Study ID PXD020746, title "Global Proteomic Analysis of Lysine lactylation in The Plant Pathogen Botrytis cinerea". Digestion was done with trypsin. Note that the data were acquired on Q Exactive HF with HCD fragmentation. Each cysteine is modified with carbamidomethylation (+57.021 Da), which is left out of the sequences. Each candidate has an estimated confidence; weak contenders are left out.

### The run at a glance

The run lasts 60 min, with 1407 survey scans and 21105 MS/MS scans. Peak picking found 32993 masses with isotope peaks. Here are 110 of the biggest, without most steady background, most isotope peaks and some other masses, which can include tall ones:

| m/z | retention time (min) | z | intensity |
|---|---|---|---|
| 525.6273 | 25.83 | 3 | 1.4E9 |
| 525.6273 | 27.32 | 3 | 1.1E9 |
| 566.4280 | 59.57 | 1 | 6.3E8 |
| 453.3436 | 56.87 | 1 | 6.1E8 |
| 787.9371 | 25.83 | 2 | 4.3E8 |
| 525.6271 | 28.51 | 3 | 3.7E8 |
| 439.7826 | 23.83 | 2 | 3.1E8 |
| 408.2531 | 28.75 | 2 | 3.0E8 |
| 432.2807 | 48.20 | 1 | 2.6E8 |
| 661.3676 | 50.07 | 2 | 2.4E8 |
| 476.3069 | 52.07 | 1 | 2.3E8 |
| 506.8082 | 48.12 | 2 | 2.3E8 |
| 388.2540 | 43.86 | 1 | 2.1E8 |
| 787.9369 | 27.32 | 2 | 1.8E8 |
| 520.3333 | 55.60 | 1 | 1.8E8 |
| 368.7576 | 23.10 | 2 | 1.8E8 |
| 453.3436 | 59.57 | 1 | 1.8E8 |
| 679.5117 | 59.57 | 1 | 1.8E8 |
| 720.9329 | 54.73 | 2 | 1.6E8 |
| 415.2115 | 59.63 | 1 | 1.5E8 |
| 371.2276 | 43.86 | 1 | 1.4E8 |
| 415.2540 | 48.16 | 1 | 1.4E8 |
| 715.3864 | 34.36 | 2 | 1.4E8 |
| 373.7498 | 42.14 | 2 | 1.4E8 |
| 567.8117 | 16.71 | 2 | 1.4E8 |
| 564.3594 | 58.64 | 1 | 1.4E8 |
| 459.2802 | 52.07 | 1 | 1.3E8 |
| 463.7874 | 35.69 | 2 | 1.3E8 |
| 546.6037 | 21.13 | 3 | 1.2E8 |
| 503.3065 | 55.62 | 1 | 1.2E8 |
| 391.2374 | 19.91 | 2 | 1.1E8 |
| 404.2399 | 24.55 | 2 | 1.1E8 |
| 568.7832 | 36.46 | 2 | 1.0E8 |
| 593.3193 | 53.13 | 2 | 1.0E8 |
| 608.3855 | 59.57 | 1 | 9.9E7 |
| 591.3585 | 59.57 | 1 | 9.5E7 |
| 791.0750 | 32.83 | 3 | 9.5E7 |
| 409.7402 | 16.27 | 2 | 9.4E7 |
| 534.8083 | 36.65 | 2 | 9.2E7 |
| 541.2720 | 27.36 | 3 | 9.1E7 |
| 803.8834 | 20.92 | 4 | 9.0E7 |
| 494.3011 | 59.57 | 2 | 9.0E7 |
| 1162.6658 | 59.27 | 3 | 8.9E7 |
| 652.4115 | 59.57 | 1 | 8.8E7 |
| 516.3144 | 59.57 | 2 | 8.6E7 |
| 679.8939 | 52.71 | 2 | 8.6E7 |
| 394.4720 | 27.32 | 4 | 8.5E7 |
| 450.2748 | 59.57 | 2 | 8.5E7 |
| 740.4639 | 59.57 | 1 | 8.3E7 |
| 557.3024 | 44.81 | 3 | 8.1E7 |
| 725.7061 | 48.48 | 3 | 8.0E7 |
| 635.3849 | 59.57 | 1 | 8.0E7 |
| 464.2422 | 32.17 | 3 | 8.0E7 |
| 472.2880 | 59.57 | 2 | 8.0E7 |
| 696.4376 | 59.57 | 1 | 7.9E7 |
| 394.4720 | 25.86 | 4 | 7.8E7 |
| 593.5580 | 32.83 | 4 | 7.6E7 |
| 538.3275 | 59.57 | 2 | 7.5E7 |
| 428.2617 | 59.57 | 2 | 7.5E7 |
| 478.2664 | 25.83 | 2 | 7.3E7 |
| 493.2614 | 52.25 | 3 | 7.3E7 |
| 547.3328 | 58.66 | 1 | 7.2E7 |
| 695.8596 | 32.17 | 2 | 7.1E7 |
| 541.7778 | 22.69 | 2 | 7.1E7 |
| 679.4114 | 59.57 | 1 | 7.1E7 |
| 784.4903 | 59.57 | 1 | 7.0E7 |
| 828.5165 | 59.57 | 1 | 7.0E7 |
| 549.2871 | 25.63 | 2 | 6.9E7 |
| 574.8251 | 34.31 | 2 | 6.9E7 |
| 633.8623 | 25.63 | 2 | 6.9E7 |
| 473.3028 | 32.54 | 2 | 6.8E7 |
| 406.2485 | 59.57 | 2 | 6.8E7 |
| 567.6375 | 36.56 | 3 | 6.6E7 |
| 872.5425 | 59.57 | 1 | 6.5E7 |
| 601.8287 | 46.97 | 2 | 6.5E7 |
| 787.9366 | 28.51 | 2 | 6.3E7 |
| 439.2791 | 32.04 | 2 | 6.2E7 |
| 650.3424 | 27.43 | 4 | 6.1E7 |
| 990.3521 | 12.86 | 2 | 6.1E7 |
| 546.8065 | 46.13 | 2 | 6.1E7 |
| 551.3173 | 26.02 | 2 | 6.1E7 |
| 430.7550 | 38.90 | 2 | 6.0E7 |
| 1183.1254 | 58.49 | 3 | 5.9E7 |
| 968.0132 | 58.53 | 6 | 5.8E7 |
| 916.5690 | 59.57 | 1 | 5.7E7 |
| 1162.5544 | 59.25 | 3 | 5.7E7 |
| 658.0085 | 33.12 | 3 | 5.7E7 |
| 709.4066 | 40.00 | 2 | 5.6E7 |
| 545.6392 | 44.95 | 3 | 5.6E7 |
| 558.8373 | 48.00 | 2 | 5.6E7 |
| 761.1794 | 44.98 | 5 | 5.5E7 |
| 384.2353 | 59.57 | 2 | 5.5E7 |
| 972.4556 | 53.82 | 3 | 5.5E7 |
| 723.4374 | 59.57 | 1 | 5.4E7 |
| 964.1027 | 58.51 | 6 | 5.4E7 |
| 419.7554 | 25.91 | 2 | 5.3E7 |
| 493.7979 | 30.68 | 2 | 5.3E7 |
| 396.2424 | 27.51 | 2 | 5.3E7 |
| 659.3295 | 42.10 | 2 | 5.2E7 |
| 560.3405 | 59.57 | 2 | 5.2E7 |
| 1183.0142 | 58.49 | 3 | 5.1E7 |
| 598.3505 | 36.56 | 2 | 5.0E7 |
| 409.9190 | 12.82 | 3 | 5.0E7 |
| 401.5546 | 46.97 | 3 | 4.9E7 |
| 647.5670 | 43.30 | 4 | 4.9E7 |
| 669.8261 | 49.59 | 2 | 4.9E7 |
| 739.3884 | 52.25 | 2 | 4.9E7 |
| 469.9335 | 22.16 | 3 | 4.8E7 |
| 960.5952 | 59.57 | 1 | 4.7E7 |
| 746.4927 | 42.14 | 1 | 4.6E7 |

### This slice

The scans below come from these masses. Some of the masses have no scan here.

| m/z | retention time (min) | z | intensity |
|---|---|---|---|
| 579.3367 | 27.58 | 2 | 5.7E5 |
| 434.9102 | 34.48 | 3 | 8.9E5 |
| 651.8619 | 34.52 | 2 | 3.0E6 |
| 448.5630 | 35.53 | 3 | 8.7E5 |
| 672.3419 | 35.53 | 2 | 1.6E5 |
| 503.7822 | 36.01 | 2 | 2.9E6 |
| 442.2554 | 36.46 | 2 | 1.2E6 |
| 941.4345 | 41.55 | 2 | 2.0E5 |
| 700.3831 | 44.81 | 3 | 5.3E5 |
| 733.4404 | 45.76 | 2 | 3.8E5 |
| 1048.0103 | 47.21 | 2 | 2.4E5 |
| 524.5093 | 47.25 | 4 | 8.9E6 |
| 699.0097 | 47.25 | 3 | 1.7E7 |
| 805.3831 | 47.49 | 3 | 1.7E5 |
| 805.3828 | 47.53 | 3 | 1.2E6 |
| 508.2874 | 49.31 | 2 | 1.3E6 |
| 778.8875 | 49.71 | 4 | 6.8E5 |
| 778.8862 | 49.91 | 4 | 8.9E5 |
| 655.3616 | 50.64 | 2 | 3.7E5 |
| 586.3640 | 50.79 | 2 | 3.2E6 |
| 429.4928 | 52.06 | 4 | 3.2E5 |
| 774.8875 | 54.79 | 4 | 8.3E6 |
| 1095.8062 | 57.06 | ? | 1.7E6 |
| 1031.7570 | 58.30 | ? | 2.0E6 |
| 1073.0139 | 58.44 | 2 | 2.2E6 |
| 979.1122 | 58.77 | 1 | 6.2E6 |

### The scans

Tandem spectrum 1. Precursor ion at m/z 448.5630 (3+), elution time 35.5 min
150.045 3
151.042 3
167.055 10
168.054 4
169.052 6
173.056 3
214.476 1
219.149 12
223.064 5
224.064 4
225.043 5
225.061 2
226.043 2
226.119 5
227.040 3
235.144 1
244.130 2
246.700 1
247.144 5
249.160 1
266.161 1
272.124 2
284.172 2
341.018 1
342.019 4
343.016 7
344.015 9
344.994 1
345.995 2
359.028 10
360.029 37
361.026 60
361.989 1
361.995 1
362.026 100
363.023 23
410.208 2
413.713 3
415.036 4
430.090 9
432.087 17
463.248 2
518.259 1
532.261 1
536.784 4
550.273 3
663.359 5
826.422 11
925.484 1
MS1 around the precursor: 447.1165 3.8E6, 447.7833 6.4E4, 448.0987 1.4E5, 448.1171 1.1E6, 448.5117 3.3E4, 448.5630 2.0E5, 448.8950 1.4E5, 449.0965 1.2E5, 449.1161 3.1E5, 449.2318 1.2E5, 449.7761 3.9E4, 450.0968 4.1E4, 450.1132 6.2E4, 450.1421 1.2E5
Putative IDs:
1. N[Deamidated]GVFVYIEHHK (high, 90%)
Annotation: 284.17 is y2; 550.27 is y4; 663.36 is y5; 826.42 is y6; 413.71 is y6(2+); 925.48 is y7; 463.25 is y7(2+); 536.78 is y8(2+); 173.06 is b2; 272.12 is b3; 518.26 is b5; 266.16 is y2-18; 532.26 is y4-18; 244.13 is a3

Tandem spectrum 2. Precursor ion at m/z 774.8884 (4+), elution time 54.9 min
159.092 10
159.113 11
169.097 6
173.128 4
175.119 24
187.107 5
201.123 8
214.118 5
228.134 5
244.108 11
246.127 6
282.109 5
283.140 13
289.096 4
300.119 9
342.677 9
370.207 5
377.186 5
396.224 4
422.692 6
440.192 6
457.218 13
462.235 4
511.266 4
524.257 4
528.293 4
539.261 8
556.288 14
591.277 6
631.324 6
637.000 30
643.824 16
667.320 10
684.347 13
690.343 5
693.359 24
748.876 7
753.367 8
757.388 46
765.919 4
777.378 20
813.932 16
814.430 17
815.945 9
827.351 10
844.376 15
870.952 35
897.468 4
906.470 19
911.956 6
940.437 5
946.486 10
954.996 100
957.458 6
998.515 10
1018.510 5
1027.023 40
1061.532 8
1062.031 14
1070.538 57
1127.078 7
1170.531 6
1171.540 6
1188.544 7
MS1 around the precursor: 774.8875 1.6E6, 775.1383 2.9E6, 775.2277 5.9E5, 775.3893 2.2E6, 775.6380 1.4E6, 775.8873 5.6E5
Putative IDs:
1. WGVNVQCLSGSPANLQVYQAIMRPHDR (very high, 99%)
Annotation: 175.12 is y1; 524.26 is y4; 643.82 is y10(2+); 693.36 is y11(2+); 757.39 is y12(2+); 813.93 is y13(2+); 870.95 is y14(2+); 906.47 is y15(2+); 955.00 is y16(2+); 637.00 is y16(3+); 998.52 is y17(2+); 1027.02 is y18(2+); 1070.54 is y19(2+); 1127.08 is y20(2+); 244.11 is b2; 457.22 is b4; 556.29 is b5; 684.35 is b6; 844.38 is b7; 957.46 is b8; 1188.54 is b11; 748.88 is y12-17(2+); 897.47 is y15-18(2+); 946.49 is y16-17(2+); 1018.51 is y18-17(2+); 1061.53 is y19-18(2+); 1062.03 is y19-17(2+); 440.19 is b4-17; 539.26 is b5-17; 667.32 is b6-17; 827.35 is b7-17; 940.44 is b8-17; 1170.53 is b11-18; 528.29 is a5; 169.10 is PA internal; 173.13 is LS-28 internal; 201.12 is LS internal; 214.12 is VN internal; 228.13 is VQ internal; 283.14 is PAN internal; 289.10 is QC internal; 370.21 is GVNV internal; 396.22 is PANL internal; 462.24 is VYQA internal; 159.09 is W immonium; 814.43 is y13(2+) iso1; 1171.54 is b11-18 iso1

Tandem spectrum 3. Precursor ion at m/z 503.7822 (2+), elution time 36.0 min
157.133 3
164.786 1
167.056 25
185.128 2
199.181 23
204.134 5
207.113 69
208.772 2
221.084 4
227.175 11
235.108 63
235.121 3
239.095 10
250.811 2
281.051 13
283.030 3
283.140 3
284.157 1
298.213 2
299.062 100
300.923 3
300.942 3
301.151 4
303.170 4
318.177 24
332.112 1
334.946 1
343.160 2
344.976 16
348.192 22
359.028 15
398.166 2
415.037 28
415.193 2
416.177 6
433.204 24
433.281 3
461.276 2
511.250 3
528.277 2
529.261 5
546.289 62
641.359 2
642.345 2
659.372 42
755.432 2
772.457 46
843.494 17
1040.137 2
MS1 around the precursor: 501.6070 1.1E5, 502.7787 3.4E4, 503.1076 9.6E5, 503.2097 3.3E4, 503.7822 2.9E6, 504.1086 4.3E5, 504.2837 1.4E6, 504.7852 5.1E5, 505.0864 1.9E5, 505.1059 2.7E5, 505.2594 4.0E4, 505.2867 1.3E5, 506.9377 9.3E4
Putative IDs:
1. YALIIDNGK (very high, 99%)
Annotation: 204.13 is y2; 318.18 is y3; 433.20 is y4; 546.29 is y5; 659.37 is y6; 772.46 is y7; 843.49 is y8; 235.11 is b2; 348.19 is b3; 461.28 is b4; 301.15 is y3-17; 415.19 is y4-18; 416.18 is y4-17; 528.28 is y5-18; 529.26 is y5-17; 641.36 is y6-18; 642.35 is y6-17; 755.43 is y7-17; 207.11 is a2; 433.28 is a4; 157.13 is AL-28 internal; 185.13 is AL internal; 199.18 is LI-28 internal; 227.18 is LI internal; 298.21 is ALI internal; 343.16 is IDN internal

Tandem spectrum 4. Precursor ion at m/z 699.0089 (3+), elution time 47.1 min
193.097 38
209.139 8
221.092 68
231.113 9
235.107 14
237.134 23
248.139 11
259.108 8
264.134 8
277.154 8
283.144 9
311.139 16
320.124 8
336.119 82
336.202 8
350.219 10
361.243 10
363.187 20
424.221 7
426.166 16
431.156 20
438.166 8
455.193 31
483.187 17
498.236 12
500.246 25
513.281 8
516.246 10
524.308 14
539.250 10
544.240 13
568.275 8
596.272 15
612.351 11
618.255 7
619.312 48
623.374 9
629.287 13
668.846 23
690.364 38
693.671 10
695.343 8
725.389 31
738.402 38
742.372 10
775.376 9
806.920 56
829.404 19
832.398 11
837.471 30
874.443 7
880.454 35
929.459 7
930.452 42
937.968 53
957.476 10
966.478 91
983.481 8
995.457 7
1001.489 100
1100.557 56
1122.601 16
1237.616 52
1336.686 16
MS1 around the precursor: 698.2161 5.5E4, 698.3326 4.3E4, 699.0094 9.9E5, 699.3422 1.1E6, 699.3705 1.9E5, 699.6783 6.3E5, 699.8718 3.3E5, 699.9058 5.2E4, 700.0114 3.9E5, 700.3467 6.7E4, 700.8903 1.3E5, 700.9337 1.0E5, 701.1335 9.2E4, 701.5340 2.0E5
Putative IDs:
1. YGDFYLVHVATSLEHSEK (very high, 99%)
Annotation: 363.19 is y3; 500.25 is y4; 629.29 is y5; 742.37 is y6; 829.40 is y7; 930.45 is y8; 1001.49 is y9; 1100.56 is y10; 1237.62 is y11; 619.31 is y11(2+); 1336.69 is y12; 668.85 is y12(2+); 725.39 is y13(2+); 806.92 is y14(2+); 880.45 is y15(2+); 937.97 is y16(2+); 966.48 is y17(2+); 221.09 is b2; 336.12 is b3; 483.19 is b4; 995.46 is b8; 498.24 is b8(2+); 983.48 is y9-18; 929.46 is y16-17(2+); 957.48 is y17-18(2+); 193.10 is a2; 455.19 is a4; 209.14 is VH-28 internal; 237.13 is VH internal; 277.15 is YL internal; 283.14 is FY-28 internal; 311.14 is FY internal; 320.12 is GDF internal; 336.20 is VHV internal; 350.22 is LVH internal; 424.22 is FYL internal; 426.17 is DFY internal; 513.28 is YLVH internal; 539.25 is DFYL internal

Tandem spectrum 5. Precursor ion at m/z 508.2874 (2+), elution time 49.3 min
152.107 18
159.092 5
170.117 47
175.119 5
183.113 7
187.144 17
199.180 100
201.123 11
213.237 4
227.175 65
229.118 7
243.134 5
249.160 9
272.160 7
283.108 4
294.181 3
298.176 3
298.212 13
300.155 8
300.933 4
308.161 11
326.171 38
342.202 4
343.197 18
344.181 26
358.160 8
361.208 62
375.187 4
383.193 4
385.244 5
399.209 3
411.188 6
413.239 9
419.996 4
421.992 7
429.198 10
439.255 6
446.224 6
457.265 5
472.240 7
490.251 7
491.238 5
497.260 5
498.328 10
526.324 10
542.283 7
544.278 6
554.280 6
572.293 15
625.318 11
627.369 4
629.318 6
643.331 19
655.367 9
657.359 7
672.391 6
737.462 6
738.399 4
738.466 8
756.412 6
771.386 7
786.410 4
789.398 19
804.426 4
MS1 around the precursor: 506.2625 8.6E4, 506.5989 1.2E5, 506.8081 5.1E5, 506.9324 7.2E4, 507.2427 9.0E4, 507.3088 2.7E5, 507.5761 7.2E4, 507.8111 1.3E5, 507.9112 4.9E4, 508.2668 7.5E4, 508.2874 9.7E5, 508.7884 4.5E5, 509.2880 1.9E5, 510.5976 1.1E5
Putative IDs:
1. ILADLEK[hydroxyisobutyryl]Q (high, 90%)
Annotation: 361.21 is y2; 490.25 is y3; 789.40 is y6; 227.18 is b2; 298.21 is b3; 413.24 is b4; 526.32 is b5; 655.37 is b6; 343.20 is y2-18; 344.18 is y2-17; 472.24 is y3-18; 771.39 is y6-18; 199.18 is a2; 385.24 is a4; 498.33 is a5; 627.37 is a6; 201.12 is DL-28 internal; 229.12 is DL internal; 243.13 is LE internal; 300.16 is LAD internal; 358.16 is DLE internal; 429.20 is ADLE internal; 439.26 is LEK[hydroxyisobutyryl]-18 internal; 457.27 is LEK[hydroxyisobutyryl] internal; 572.29 is DLEK[hydroxyisobutyryl] internal

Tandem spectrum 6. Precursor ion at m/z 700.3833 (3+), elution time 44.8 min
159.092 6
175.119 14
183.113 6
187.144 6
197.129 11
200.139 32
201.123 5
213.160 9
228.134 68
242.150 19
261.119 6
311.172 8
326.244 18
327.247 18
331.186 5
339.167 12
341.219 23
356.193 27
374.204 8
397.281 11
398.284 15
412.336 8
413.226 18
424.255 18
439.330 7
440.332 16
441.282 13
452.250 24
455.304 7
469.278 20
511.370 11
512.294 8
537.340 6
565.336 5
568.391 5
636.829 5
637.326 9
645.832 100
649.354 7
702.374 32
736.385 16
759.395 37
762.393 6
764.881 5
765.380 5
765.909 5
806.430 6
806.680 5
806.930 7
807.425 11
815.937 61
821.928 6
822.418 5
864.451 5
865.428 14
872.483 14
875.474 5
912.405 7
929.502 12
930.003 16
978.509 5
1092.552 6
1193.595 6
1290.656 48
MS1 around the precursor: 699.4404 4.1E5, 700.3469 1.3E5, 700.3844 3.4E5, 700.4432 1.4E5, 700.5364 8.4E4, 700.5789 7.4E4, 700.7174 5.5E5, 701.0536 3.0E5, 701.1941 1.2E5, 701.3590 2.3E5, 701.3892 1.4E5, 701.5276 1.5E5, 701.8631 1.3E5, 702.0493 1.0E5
Putative IDs:
1. GAINIINLPTNLESHVTHR (very high, 99%)
Annotation: 175.12 is y1; 413.23 is y3; 512.29 is y4; 649.35 is y5; 736.39 is y6; 865.43 is y7; 978.51 is y8; 1092.55 is y9; 1193.60 is y10; 1290.66 is y11; 645.83 is y11(2+); 702.37 is y12(2+); 759.40 is y13(2+); 815.94 is y14(2+); 872.48 is y15(2+); 929.50 is y16(2+); 242.15 is b3; 356.19 is b4; 469.28 is b5; 636.83 is y11-18(2+); 806.93 is y14-18(2+); 807.43 is y14-17(2+); 339.17 is b4-17; 452.25 is b5-17; 565.34 is b6-17; 441.28 is a5; 183.11 is VT-18 internal; 200.14 is IN-28 internal; 201.12 is VT internal; 228.13 is IN internal; 341.22 is INI internal; 930.00 is y16(2+) iso1

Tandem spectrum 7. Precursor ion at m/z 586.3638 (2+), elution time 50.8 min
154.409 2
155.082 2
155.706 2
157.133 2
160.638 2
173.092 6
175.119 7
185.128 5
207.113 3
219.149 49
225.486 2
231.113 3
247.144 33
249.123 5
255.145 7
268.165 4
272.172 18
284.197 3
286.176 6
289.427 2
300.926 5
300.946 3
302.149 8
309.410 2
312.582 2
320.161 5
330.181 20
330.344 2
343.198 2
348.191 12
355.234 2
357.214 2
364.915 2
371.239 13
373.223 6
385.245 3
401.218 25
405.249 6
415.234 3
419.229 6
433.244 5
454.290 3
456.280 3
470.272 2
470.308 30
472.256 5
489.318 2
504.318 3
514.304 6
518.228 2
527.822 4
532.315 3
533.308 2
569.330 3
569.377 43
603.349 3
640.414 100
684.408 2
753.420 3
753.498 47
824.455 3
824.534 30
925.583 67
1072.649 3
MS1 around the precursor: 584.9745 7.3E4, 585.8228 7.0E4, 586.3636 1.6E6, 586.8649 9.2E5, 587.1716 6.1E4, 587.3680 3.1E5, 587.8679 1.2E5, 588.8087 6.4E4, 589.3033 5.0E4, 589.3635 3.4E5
Putative IDs:
1. VFTAIAVVVPR (very high, 99%)
Annotation: 175.12 is y1; 272.17 is y2; 371.24 is y3; 470.31 is y4; 569.38 is y5; 640.41 is y6; 753.50 is y7; 824.53 is y8; 925.58 is y9; 1072.65 is y10; 247.14 is b2; 348.19 is b3; 419.23 is b4; 532.32 is b5; 603.35 is b6; 255.15 is y2-17; 454.29 is y9-18(2+); 527.82 is y10-18(2+); 330.18 is b3-18; 401.22 is b4-18; 514.30 is b5-18; 684.41 is b7-18; 219.15 is a2; 504.32 is a5; 155.08 is TA-18 internal; 157.13 is AI-28 internal; 173.09 is TA internal; 185.13 is AI internal; 231.11 is FT-18 internal; 249.12 is FT internal; 268.17 is TAI-18 internal; 284.20 is IAV internal; 286.18 is TAI internal; 302.15 is FTA-18 internal; 320.16 is FTA internal; 355.23 is AIAV internal; 357.21 is TAIA internal; 433.24 is FTAI internal

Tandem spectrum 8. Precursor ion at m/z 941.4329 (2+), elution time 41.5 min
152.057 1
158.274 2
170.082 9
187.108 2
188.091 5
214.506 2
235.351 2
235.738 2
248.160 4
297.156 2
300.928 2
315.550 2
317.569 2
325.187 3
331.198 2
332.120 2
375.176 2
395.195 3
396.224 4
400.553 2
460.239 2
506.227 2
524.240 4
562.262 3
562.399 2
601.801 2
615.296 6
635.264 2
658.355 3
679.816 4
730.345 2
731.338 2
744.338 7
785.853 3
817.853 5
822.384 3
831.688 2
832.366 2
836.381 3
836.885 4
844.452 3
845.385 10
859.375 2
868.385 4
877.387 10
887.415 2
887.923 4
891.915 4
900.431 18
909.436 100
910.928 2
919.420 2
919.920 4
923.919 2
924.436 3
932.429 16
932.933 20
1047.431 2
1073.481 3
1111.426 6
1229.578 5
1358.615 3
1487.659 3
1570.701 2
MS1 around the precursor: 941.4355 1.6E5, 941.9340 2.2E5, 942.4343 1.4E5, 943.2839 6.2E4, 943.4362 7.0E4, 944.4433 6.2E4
Putative IDs: unassigned

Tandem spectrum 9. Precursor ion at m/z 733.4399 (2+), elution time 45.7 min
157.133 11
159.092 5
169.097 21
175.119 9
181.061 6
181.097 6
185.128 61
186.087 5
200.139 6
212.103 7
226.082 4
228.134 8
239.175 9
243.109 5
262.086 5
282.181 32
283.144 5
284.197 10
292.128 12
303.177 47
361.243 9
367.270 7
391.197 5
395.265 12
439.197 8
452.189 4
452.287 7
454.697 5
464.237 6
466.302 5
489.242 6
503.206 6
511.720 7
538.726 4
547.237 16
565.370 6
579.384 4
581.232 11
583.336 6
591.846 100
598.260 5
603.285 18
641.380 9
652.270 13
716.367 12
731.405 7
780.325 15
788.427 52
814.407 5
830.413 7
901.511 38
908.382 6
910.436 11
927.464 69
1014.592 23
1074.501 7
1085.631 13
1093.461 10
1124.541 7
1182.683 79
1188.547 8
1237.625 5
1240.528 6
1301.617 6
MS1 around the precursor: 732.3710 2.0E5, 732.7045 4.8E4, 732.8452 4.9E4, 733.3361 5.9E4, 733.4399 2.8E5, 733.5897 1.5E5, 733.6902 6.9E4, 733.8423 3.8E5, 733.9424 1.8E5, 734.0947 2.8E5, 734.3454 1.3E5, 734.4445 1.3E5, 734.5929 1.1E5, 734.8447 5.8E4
Putative IDs:
1. IAVPALLGNQQK[hydroxyisobutyryl]K (low, 60%)
2. IAVPALLGNQQKK[hydroxyisobutyryl] (very low, 30%)
These differ only in where the modification sits.
Annotation (best match): 361.24 is y2; 731.41 is y5; 788.43 is y6; 901.51 is y7; 1014.59 is y8; 1085.63 is y9; 1182.68 is y10; 591.85 is y10(2+); 641.38 is y11(2+); 185.13 is b2; 284.20 is b3; 452.29 is b5; 565.37 is b6; 583.34 is y10-17(2+); 157.13 is a2; 169.10 is PA internal; 243.11 is NQ internal; 282.18 is PAL internal; 395.27 is PALL internal

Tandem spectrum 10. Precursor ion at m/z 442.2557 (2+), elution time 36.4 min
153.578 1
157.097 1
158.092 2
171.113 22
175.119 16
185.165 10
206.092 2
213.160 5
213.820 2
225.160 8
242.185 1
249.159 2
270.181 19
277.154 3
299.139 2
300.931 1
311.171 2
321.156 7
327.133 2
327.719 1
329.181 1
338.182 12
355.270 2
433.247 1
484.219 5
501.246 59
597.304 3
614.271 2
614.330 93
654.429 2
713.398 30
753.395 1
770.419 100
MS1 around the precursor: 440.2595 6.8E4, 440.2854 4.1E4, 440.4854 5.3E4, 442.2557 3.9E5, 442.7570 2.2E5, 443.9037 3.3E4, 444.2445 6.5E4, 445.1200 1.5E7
Putative IDs:
1. LGVLYYR (very high, 99%)
Annotation: 175.12 is y1; 338.18 is y2; 501.25 is y3; 614.33 is y4; 713.40 is y5; 770.42 is y6; 171.11 is b2; 270.18 is b3; 158.09 is y1-17; 321.16 is y2-17; 484.22 is y3-17; 597.30 is y4-17; 753.40 is y6-17; 242.19 is a3; 433.25 is precursor-18(2+); 157.10 is GV internal; 185.17 is VL-28 internal; 213.16 is VL internal; 249.16 is LY-28 internal; 277.15 is LY internal; 299.14 is YY-28 internal; 327.13 is YY internal

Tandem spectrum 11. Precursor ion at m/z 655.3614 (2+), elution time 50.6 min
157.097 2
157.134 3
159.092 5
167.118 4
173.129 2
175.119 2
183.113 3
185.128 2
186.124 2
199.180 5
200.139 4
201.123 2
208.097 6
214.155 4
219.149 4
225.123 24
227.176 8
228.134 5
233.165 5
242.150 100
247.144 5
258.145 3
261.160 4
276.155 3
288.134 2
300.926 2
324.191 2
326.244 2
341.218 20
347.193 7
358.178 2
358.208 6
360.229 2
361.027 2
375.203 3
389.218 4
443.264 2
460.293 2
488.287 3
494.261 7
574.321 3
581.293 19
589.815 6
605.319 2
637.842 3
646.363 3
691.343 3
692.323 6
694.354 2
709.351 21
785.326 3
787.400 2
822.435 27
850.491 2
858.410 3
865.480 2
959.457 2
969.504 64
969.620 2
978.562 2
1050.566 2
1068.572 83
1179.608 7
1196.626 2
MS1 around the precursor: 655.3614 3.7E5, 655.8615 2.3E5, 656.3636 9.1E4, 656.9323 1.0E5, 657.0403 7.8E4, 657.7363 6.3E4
Putative IDs:
1. LQVFLQSFAEK (very high, 99%)
Annotation: 276.16 is y2; 347.19 is y3; 494.26 is y4; 581.29 is y5; 709.35 is y6; 822.44 is y7; 969.50 is y8; 1068.57 is y9; 1196.63 is y10; 242.15 is b2; 341.22 is b3; 488.29 is b4; 258.15 is y2-18; 691.34 is y6-18; 692.32 is y6-17; 1050.57 is y9-18; 1179.61 is y10-17; 589.82 is y10-18(2+); 225.12 is b2-17; 324.19 is b3-17; 214.16 is a2; 460.29 is a4; 200.14 is QV-28 internal; 219.15 is VF-28 internal; 228.13 is QV internal; 233.17 is FL-28 internal; 247.14 is VF internal; 261.16 is FL internal; 360.23 is VFL internal; 375.20 is QVF internal; 389.22 is FLQ internal

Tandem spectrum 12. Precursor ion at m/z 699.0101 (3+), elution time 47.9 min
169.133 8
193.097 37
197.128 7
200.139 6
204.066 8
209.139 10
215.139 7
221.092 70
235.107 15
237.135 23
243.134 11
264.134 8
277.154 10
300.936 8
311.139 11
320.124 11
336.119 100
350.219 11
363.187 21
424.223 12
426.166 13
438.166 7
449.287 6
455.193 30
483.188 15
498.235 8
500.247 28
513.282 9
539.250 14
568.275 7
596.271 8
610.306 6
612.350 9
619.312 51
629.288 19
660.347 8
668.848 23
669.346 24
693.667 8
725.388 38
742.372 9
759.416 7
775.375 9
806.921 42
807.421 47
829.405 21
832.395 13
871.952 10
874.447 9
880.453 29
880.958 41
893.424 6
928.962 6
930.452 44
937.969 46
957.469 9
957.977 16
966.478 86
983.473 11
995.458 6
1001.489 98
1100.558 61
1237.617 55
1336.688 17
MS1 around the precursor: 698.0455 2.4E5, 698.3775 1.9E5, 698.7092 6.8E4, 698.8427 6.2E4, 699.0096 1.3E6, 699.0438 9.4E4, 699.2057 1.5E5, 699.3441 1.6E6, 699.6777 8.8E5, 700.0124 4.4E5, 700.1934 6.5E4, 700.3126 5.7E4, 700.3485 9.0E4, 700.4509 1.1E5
Same precursor as scan 4. Shared peaks include that scan's y11(2+), y12, y12(2+), y13(2+), y14(2+), y15(2+), y16(2+) and y17(2+).
Putative IDs:
1. YGDFYLVHVATSLEHSEK (very high, 99%)
Annotation: 363.19 is y3; 500.25 is y4; 629.29 is y5; 742.37 is y6; 829.41 is y7; 930.45 is y8; 1001.49 is y9; 1100.56 is y10; 1237.62 is y11; 619.31 is y11(2+); 1336.69 is y12; 668.85 is y12(2+); 725.39 is y13(2+); 806.92 is y14(2+); 880.45 is y15(2+); 937.97 is y16(2+); 966.48 is y17(2+); 221.09 is b2; 336.12 is b3; 483.19 is b4; 995.46 is b8; 498.24 is b8(2+); 983.47 is y9-18; 610.31 is y11-18(2+); 928.96 is y16-18(2+); 957.47 is y17-18(2+); 193.10 is a2; 455.19 is a4; 209.14 is VH-28 internal; 215.14 is LE-28 internal; 237.14 is VH internal; 243.13 is LE internal; 277.15 is YL internal; 311.14 is FY internal; 320.12 is GDF internal; 350.22 is LVH internal; 424.22 is FYL internal; 426.17 is DFY internal; 449.29 is LVHV internal; 513.28 is YLVH internal; 539.25 is DFYL internal; 669.35 is y12(2+) iso1; 807.42 is y14(2+) iso1; 880.96 is y15(2+) iso1; 957.98 is y17-18(2+) iso1

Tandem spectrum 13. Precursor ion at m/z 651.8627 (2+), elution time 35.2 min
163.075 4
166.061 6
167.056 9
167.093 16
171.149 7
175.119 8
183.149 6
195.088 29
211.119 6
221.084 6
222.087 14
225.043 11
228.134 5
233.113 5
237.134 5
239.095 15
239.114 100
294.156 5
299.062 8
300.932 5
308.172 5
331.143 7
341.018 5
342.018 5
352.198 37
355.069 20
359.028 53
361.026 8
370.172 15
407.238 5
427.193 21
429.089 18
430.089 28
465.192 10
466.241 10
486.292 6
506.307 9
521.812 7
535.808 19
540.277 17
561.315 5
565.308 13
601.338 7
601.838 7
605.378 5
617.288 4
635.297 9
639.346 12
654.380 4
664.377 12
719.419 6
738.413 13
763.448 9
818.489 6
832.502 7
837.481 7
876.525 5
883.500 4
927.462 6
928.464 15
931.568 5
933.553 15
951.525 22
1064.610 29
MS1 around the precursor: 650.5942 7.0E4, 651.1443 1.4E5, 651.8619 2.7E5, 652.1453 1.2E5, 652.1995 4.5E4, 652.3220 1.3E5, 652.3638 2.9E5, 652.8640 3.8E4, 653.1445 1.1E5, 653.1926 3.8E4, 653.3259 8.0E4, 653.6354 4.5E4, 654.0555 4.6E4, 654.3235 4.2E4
Putative IDs:
1. THINVVVIGHVD (very high, 99%)
Annotation: 233.11 is y2; 370.17 is y3; 427.19 is y4; 540.28 is y5; 639.35 is y6; 738.41 is y7; 837.48 is y8; 951.53 is y9; 1064.61 is y10; 601.34 is y11(2+); 239.11 is b2; 352.20 is b3; 466.24 is b4; 565.31 is b5; 664.38 is b6; 763.45 is b7; 876.53 is b8; 933.55 is b9; 535.81 is b10(2+); 211.12 is a2; 167.09 is GH-28 internal; 195.09 is GH internal; 228.13 is IN internal; 237.13 is HV internal; 294.16 is GHV internal; 308.17 is IGH internal; 407.24 is VIGH internal; 601.84 is y11(2+) iso1

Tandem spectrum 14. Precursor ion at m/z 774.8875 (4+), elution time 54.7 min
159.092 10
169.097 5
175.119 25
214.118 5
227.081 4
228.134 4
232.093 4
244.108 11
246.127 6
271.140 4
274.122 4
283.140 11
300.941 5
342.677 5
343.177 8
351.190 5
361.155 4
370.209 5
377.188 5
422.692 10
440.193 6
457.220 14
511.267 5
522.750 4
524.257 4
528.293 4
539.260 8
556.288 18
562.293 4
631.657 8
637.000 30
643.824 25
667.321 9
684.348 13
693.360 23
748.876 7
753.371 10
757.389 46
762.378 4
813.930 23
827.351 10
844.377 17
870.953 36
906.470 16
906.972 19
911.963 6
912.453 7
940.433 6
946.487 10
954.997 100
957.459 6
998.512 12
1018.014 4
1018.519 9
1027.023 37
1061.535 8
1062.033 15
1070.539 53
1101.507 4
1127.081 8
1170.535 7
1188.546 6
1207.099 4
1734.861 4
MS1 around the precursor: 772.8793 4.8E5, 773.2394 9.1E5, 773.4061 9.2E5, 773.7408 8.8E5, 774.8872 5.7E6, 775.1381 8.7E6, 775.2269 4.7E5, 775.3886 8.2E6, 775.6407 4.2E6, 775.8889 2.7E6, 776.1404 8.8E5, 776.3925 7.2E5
Same precursor as scan 2 and at about the same time. Recurring here: scan 2's y14(2+), y15(2+), y16(2+), y16(3+), y17(2+), y18(2+), y19(2+) and y20(2+).
Putative IDs:
1. WGVNVQCLSGSPANLQVYQAIMRPHDR (very high, 99%)
Annotation: 175.12 is y1; 524.26 is y4; 271.14 is y6(3+); 562.29 is y9(2+); 643.82 is y10(2+); 693.36 is y11(2+); 757.39 is y12(2+); 813.93 is y13(2+); 870.95 is y14(2+); 906.47 is y15(2+); 955.00 is y16(2+); 637.00 is y16(3+); 998.51 is y17(2+); 1027.02 is y18(2+); 1070.54 is y19(2+); 1127.08 is y20(2+); 1207.10 is y21(2+); 244.11 is b2; 343.18 is b3; 457.22 is b4; 556.29 is b5; 684.35 is b6; 844.38 is b7; 957.46 is b8; 1101.51 is b10; 1188.55 is b11; 748.88 is y12-17(2+); 946.49 is y16-17(2+); 1018.01 is y18-18(2+); 1018.52 is y18-17(2+); 1061.54 is y19-18(2+); 1062.03 is y19-17(2+); 440.19 is b4-17; 539.26 is b5-17; 667.32 is b6-17; 827.35 is b7-17; 940.43 is b8-17; 1170.54 is b11-18; 528.29 is a5; 169.10 is PA internal; 214.12 is VN internal; 228.13 is VQ internal; 232.09 is SGS internal; 246.13 is CL-28 internal; 274.12 is CL internal; 283.14 is PAN internal; 361.16 is CLS internal; 370.21 is GVNV internal; 159.09 is W immonium; 906.97 is y15(2+) iso1

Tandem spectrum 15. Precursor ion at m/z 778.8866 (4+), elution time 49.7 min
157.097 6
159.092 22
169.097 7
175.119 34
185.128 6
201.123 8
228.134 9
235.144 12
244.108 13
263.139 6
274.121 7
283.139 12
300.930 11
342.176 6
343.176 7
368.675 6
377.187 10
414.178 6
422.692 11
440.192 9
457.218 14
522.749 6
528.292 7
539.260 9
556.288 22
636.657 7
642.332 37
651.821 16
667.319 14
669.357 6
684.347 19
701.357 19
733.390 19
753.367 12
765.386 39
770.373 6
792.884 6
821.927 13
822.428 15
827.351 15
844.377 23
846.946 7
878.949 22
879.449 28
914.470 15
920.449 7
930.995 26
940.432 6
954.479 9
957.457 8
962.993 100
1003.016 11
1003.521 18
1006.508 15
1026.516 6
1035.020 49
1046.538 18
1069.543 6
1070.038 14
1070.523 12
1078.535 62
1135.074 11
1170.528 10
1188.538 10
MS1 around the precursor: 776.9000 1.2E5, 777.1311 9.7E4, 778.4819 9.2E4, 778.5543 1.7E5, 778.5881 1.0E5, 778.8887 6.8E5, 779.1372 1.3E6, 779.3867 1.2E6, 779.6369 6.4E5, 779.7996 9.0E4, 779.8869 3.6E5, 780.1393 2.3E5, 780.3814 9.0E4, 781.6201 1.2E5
Compared with scan 2, the neutral mass is about 15.99 Da heavier. Recurring here: that scan's b2, b4, b5, b6, b7, b8, b11 and y1. Shifted by that mass, divided by the ion's charge: that scan's y10(2+) to 651.82, y11(2+) to 701.36, y12(2+) to 765.39, y13(2+) to 821.93, y14(2+) to 878.95.
Putative IDs:
1. WGVNVQCLSGSPANLQVYQAIM[Oxidation]RPHDR (very high, 98%)
Annotation: 175.12 is y1; 651.82 is y10(2+); 701.36 is y11(2+); 765.39 is y12(2+); 821.93 is y13(2+); 878.95 is y14(2+); 914.47 is y15(2+); 962.99 is y16(2+); 642.33 is y16(3+); 1006.51 is y17(2+); 1035.02 is y18(2+); 1078.54 is y19(2+); 1135.07 is y20(2+); 244.11 is b2; 343.18 is b3; 457.22 is b4; 556.29 is b5; 684.35 is b6; 844.38 is b7; 957.46 is b8; 1188.54 is b11; 669.36 is y11-64(2+); 733.39 is y12-64(2+); 846.95 is y14-64(2+); 931.00 is y16-64(2+); 954.48 is y16-17(2+); 1003.02 is y18-64(2+); 1046.54 is y19-64(2+); 440.19 is b4-17; 539.26 is b5-17; 667.32 is b6-17; 827.35 is b7-17; 940.43 is b8-17; 1170.53 is b11-18; 528.29 is a5; 157.10 is GV internal; 169.10 is PA internal; 185.13 is AI internal; 201.12 is LS internal; 228.13 is VQ internal; 235.14 is VY-28 internal; 263.14 is VY internal; 274.12 is CL internal; 283.14 is PAN internal; 342.18 is NVQ internal; 159.09 is W immonium; 822.43 is y13(2+) iso1; 879.45 is y14(2+) iso1; 1003.52 is y18-64(2+) iso1

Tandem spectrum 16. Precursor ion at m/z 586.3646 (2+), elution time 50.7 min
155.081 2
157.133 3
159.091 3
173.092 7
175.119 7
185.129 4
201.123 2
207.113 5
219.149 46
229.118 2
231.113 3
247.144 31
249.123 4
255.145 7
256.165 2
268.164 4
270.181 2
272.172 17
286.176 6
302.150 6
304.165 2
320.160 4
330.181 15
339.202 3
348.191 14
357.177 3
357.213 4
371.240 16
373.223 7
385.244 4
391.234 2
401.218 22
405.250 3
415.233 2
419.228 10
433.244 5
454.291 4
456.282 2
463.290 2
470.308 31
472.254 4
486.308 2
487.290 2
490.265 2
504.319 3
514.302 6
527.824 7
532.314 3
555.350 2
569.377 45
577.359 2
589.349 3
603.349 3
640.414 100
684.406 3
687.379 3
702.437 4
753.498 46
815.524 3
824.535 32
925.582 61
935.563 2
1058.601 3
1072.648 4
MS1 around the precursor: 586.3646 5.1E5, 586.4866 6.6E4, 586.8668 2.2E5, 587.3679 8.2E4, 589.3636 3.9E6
Same precursor as scan 7 and at about the same time. The peaks in common include that scan's y3, y4, y5, y6, y7, y8, y9 and y10.
Putative IDs:
1. VFTAIAVVVPR (very high, 99%)
Annotation: 175.12 is y1; 272.17 is y2; 371.24 is y3; 470.31 is y4; 569.38 is y5; 640.41 is y6; 753.50 is y7; 824.54 is y8; 925.58 is y9; 1072.65 is y10; 247.14 is b2; 348.19 is b3; 419.23 is b4; 532.31 is b5; 603.35 is b6; 255.15 is y2-17; 454.29 is y9-18(2+); 527.82 is y10-18(2+); 330.18 is b3-18; 401.22 is b4-18; 514.30 is b5-18; 684.41 is b7-18; 219.15 is a2; 391.23 is a4; 504.32 is a5; 577.36 is precursor-18(2+); 155.08 is TA-18 internal; 157.13 is AI-28 internal; 173.09 is TA internal; 185.13 is AI internal; 231.11 is FT-18 internal; 249.12 is FT internal; 256.17 is AIA internal; 268.16 is TAI-18 internal; 270.18 is AVV internal; 286.18 is TAI internal; 302.15 is FTA-18 internal; 320.16 is FTA internal; 357.21 is TAIA internal; 433.24 is FTAI internal

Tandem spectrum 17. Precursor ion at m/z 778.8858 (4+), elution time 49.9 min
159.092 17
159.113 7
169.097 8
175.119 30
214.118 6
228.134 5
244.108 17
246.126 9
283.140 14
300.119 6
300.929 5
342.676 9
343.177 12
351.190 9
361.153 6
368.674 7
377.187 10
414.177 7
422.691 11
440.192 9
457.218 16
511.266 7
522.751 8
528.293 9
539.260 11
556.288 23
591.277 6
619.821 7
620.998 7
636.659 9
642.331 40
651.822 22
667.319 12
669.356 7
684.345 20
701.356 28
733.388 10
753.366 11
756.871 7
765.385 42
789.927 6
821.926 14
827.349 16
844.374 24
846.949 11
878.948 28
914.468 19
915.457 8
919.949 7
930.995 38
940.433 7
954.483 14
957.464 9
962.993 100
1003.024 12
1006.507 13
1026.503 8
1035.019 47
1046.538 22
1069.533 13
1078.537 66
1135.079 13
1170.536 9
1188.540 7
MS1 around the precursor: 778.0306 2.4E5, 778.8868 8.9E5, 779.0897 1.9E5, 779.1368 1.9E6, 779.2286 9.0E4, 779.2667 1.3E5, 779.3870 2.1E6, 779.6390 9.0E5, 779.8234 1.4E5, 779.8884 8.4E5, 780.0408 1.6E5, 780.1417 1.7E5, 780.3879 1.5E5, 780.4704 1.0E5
Same precursor as scan 15 and at about the same time. Recurring here: that scan's y14(2+), y15(2+), y16(2+), y16(3+), y17(2+), y18(2+), y19(2+) and y20(2+).
Putative IDs:
1. WGVNVQCLSGSPANLQVYQAIM[Oxidation]RPHDR (very high, 98%)
Annotation: 175.12 is y1; 651.82 is y10(2+); 701.36 is y11(2+); 765.39 is y12(2+); 821.93 is y13(2+); 878.95 is y14(2+); 914.47 is y15(2+); 962.99 is y16(2+); 642.33 is y16(3+); 1006.51 is y17(2+); 1035.02 is y18(2+); 1078.54 is y19(2+); 1135.08 is y20(2+); 244.11 is b2; 343.18 is b3; 457.22 is b4; 556.29 is b5; 684.35 is b6; 844.37 is b7; 957.46 is b8; 1188.54 is b11; 619.82 is y10-64(2+); 669.36 is y11-64(2+); 733.39 is y12-64(2+); 756.87 is y12-17(2+); 789.93 is y13-64(2+); 846.95 is y14-64(2+); 931.00 is y16-64(2+); 954.48 is y16-17(2+); 1003.02 is y18-64(2+); 1046.54 is y19-64(2+); 1069.53 is y19-18(2+); 440.19 is b4-17; 539.26 is b5-17; 667.32 is b6-17; 827.35 is b7-17; 940.43 is b8-17; 1170.54 is b11-18; 528.29 is a5; 169.10 is PA internal; 214.12 is VN internal; 228.13 is VQ internal; 283.14 is PAN internal; 361.15 is CLS internal; 159.09 is W immonium

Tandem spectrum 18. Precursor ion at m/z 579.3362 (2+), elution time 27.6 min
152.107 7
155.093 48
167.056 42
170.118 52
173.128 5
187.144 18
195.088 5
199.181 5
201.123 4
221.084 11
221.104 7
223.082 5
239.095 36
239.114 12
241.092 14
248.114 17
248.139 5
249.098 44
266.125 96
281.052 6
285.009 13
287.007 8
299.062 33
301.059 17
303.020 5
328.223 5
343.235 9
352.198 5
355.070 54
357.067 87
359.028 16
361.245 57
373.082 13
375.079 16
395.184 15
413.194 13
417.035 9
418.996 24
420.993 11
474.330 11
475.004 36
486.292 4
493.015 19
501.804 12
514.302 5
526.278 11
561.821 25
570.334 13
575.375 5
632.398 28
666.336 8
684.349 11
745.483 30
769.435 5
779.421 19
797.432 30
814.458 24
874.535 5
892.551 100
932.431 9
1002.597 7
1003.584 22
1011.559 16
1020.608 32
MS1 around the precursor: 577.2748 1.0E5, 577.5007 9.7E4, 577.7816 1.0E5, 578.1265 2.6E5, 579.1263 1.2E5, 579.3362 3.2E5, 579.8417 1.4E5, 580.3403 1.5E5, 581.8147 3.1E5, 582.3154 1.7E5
Putative IDs:
1. HQFLGTLK[hydroxyisobutyryl]K (high, 85%)
2. HQFLGTLKK[hydroxyisobutyryl] (very low, 5%)
These differ only in where the modification sits.
Annotation (best match): 361.25 is y2; 474.33 is y3; 575.38 is y4; 632.40 is y5; 745.48 is y6; 892.55 is y7; 1020.61 is y8; 266.13 is b2; 413.19 is b3; 526.28 is b4; 684.35 is b6; 797.43 is b7; 1011.56 is b8; 343.24 is y2-18; 874.54 is y7-18; 1002.60 is y8-18; 1003.58 is y8-17; 501.80 is y8-18(2+); 248.11 is b2-18; 249.10 is b2-17; 395.18 is b3-18; 666.34 is b6-18; 779.42 is b7-18; 769.44 is a7; 570.33 is precursor-18(2+); 328.22 is LK[hydroxyisobutyryl] internal; 486.29 is GTLK[hydroxyisobutyryl] internal

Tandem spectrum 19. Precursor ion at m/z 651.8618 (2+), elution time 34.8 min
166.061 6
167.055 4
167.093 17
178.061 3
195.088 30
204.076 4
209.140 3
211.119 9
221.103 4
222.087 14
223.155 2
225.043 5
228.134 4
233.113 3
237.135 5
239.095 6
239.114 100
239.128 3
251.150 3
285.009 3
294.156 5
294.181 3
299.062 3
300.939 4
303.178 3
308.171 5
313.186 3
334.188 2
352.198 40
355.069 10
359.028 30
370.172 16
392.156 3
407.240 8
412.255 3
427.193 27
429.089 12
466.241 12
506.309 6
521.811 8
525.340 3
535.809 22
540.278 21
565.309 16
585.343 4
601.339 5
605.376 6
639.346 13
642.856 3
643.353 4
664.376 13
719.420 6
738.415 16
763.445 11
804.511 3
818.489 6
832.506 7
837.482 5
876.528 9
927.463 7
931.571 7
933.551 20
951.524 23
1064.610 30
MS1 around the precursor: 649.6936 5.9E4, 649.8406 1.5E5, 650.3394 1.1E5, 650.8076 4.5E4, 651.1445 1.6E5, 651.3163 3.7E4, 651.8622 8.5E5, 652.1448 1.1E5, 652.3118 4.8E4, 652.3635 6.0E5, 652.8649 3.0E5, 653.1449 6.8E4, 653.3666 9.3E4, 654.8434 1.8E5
The same precursor as scan 13 and at about the same time. Recurring here: that scan's y4, y5, y6, y7, y8, y9, y10 and y11(2+).
Putative IDs:
1. THINVVVIGHVD (very high, 99%)
Annotation: 233.11 is y2; 370.17 is y3; 427.19 is y4; 540.28 is y5; 639.35 is y6; 738.42 is y7; 837.48 is y8; 951.52 is y9; 1064.61 is y10; 601.34 is y11(2+); 239.11 is b2; 352.20 is b3; 466.24 is b4; 565.31 is b5; 664.38 is b6; 763.45 is b7; 876.53 is b8; 933.55 is b9; 535.81 is b10(2+); 585.34 is b11(2+); 221.10 is b2-18; 334.19 is b3-18; 211.12 is a2; 642.86 is precursor-18(2+); 643.35 is precursor-17(2+); 167.09 is GH-28 internal; 195.09 is GH internal; 209.14 is HV-28 internal; 223.16 is HI-28 internal; 228.13 is IN internal; 237.14 is HV internal; 251.15 is HI internal; 294.16 is GHV internal; 308.17 is IGH internal; 313.19 is NVV internal; 407.24 is VIGH internal; 412.26 is NVVV internal

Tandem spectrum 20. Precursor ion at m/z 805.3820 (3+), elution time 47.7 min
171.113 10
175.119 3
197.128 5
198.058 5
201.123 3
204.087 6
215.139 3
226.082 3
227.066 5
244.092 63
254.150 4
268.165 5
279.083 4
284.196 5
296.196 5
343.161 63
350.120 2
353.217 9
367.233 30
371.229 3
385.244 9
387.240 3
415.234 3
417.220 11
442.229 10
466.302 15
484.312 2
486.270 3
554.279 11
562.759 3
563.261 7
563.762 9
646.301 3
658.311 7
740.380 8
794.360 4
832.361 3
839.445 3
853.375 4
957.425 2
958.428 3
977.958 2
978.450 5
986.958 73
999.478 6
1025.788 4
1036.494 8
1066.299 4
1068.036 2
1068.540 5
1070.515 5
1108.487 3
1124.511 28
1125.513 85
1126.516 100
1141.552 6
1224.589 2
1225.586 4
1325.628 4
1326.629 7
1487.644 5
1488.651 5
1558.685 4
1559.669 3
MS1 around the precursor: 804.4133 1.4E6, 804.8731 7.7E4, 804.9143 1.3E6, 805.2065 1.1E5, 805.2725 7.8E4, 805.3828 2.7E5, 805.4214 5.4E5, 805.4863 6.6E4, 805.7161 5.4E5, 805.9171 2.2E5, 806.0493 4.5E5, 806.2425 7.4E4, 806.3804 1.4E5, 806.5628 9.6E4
Putative IDs:
1. DQVVPGLFACGEAACVSVHGANR (very high, 99%)
Annotation: 175.12 is y1; 417.22 is y4; 554.28 is y5; 740.38 is y7; 839.45 is y8; 999.48 is y9; 1070.52 is y10; 1141.55 is y11; 1487.64 is y14; 1558.69 is y15; 853.38 is y16(2+); 986.96 is y19(2+); 1036.49 is y20(2+); 244.09 is b2; 343.16 is b3; 442.23 is b4; 977.96 is y19-18(2+); 978.45 is y19-17(2+); 226.08 is b2-18; 227.07 is b2-17; 171.11 is GL internal; 197.13 is VP internal; 254.15 is VPG internal; 268.17 is PGL internal; 296.20 is VVP internal; 353.22 is VVPG internal; 367.23 is VPGL internal; 415.23 is PGLF internal; 486.27 is PGLFA internal; 646.30 is PGLFAC internal; 1488.65 is y14 iso1

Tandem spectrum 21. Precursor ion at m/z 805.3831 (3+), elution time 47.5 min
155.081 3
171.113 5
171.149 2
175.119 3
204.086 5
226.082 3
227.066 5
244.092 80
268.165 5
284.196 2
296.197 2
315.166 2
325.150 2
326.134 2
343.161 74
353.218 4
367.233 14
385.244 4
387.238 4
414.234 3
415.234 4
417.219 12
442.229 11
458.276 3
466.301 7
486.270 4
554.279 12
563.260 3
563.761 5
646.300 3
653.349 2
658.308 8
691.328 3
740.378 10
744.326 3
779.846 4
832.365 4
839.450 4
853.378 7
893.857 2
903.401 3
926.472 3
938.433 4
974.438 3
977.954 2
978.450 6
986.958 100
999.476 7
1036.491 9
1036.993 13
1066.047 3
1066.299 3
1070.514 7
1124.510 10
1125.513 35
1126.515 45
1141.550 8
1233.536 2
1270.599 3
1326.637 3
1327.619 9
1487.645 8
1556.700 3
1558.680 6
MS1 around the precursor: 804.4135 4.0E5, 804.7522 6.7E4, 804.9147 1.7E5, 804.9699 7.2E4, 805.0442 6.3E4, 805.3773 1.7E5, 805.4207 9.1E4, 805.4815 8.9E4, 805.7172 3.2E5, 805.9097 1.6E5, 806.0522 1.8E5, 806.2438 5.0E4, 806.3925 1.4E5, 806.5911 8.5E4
The same precursor as scan 20 and at about the same time. Recurring here: scan 20's y9, y10, y11, y14, y15, y16(2+), y19(2+) and y20(2+).
Putative IDs:
1. DQVVPGLFACGEAACVSVHGANR (very high, 99%)
Annotation: 175.12 is y1; 417.22 is y4; 554.28 is y5; 653.35 is y6; 740.38 is y7; 839.45 is y8; 999.48 is y9; 1070.51 is y10; 1141.55 is y11; 1270.60 is y12; 1327.62 is y13; 1487.65 is y14; 744.33 is y14(2+); 1558.68 is y15; 779.85 is y15(2+); 853.38 is y16(2+); 938.43 is y18(2+); 986.96 is y19(2+); 1036.49 is y20(2+); 691.33 is y20(3+); 244.09 is b2; 343.16 is b3; 442.23 is b4; 977.95 is y19-18(2+); 978.45 is y19-17(2+); 226.08 is b2-18; 227.07 is b2-17; 325.15 is b3-18; 326.13 is b3-17; 315.17 is a3; 414.23 is a4; 155.08 is PG internal; 171.11 is GL internal; 268.17 is PGL internal; 296.20 is VVP internal; 353.22 is VVPG internal; 367.23 is VPGL internal; 415.23 is PGLF internal; 486.27 is PGLFA internal; 646.30 is PGLFAC internal; 1036.99 is y20(2+) iso1

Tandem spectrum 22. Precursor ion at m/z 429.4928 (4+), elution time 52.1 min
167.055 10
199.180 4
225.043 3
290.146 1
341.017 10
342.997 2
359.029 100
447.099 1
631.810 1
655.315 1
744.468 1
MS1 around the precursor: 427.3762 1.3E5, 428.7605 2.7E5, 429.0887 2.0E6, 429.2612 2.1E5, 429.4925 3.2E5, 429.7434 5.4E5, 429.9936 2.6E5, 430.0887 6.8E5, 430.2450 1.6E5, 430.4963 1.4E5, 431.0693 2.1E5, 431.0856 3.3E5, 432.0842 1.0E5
Putative IDs:
1. LIIIDEIHLLHDDR (low, 55%)
2. LLIIDEIHLLHDDR (very low, 5%)
These differ only by I and L, which have the same mass.
Annotation (best match): 290.15 is y2; 655.32 is y5; 631.81 is y10(2+); 199.18 is a2

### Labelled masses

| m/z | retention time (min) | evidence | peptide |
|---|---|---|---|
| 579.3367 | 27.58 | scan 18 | HQFLGTLK[hydroxyisobutyryl]K (site uncertain) |
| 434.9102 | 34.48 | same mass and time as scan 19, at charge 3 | THINVVVIGHVD |
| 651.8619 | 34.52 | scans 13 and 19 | THINVVVIGHVD |
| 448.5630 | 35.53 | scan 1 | N[Deamidated]GVFVYIEHHK |
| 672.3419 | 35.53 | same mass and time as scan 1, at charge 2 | N[Deamidated]GVFVYIEHHK |
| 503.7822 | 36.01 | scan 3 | YALIIDNGK |
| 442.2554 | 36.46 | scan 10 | LGVLYYR |
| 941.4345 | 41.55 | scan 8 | unknown |
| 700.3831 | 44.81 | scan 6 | GAINIINLPTNLESHVTHR |
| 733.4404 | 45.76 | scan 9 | IAVPALLGNQQK[hydroxyisobutyryl]K (site uncertain) |
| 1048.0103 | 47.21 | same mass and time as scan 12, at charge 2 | YGDFYLVHVATSLEHSEK |
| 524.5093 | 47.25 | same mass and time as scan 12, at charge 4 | YGDFYLVHVATSLEHSEK |
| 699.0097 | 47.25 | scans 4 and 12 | YGDFYLVHVATSLEHSEK |
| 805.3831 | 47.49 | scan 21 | DQVVPGLFACGEAACVSVHGANR |
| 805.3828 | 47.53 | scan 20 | DQVVPGLFACGEAACVSVHGANR |
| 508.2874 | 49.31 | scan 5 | ILADLEK[hydroxyisobutyryl]Q |
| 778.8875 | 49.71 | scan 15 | WGVNVQCLSGSPANLQVYQAIM[Oxidation]RPHDR |
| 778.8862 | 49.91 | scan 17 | WGVNVQCLSGSPANLQVYQAIM[Oxidation]RPHDR |
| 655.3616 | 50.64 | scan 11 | LQVFLQSFAEK |
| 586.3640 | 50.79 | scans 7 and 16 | VFTAIAVVVPR |
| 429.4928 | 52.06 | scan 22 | LIIIDEIHLLHDDR (uncertain) |
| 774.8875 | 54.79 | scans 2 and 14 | WGVNVQCLSGSPANLQVYQAIMRPHDR |
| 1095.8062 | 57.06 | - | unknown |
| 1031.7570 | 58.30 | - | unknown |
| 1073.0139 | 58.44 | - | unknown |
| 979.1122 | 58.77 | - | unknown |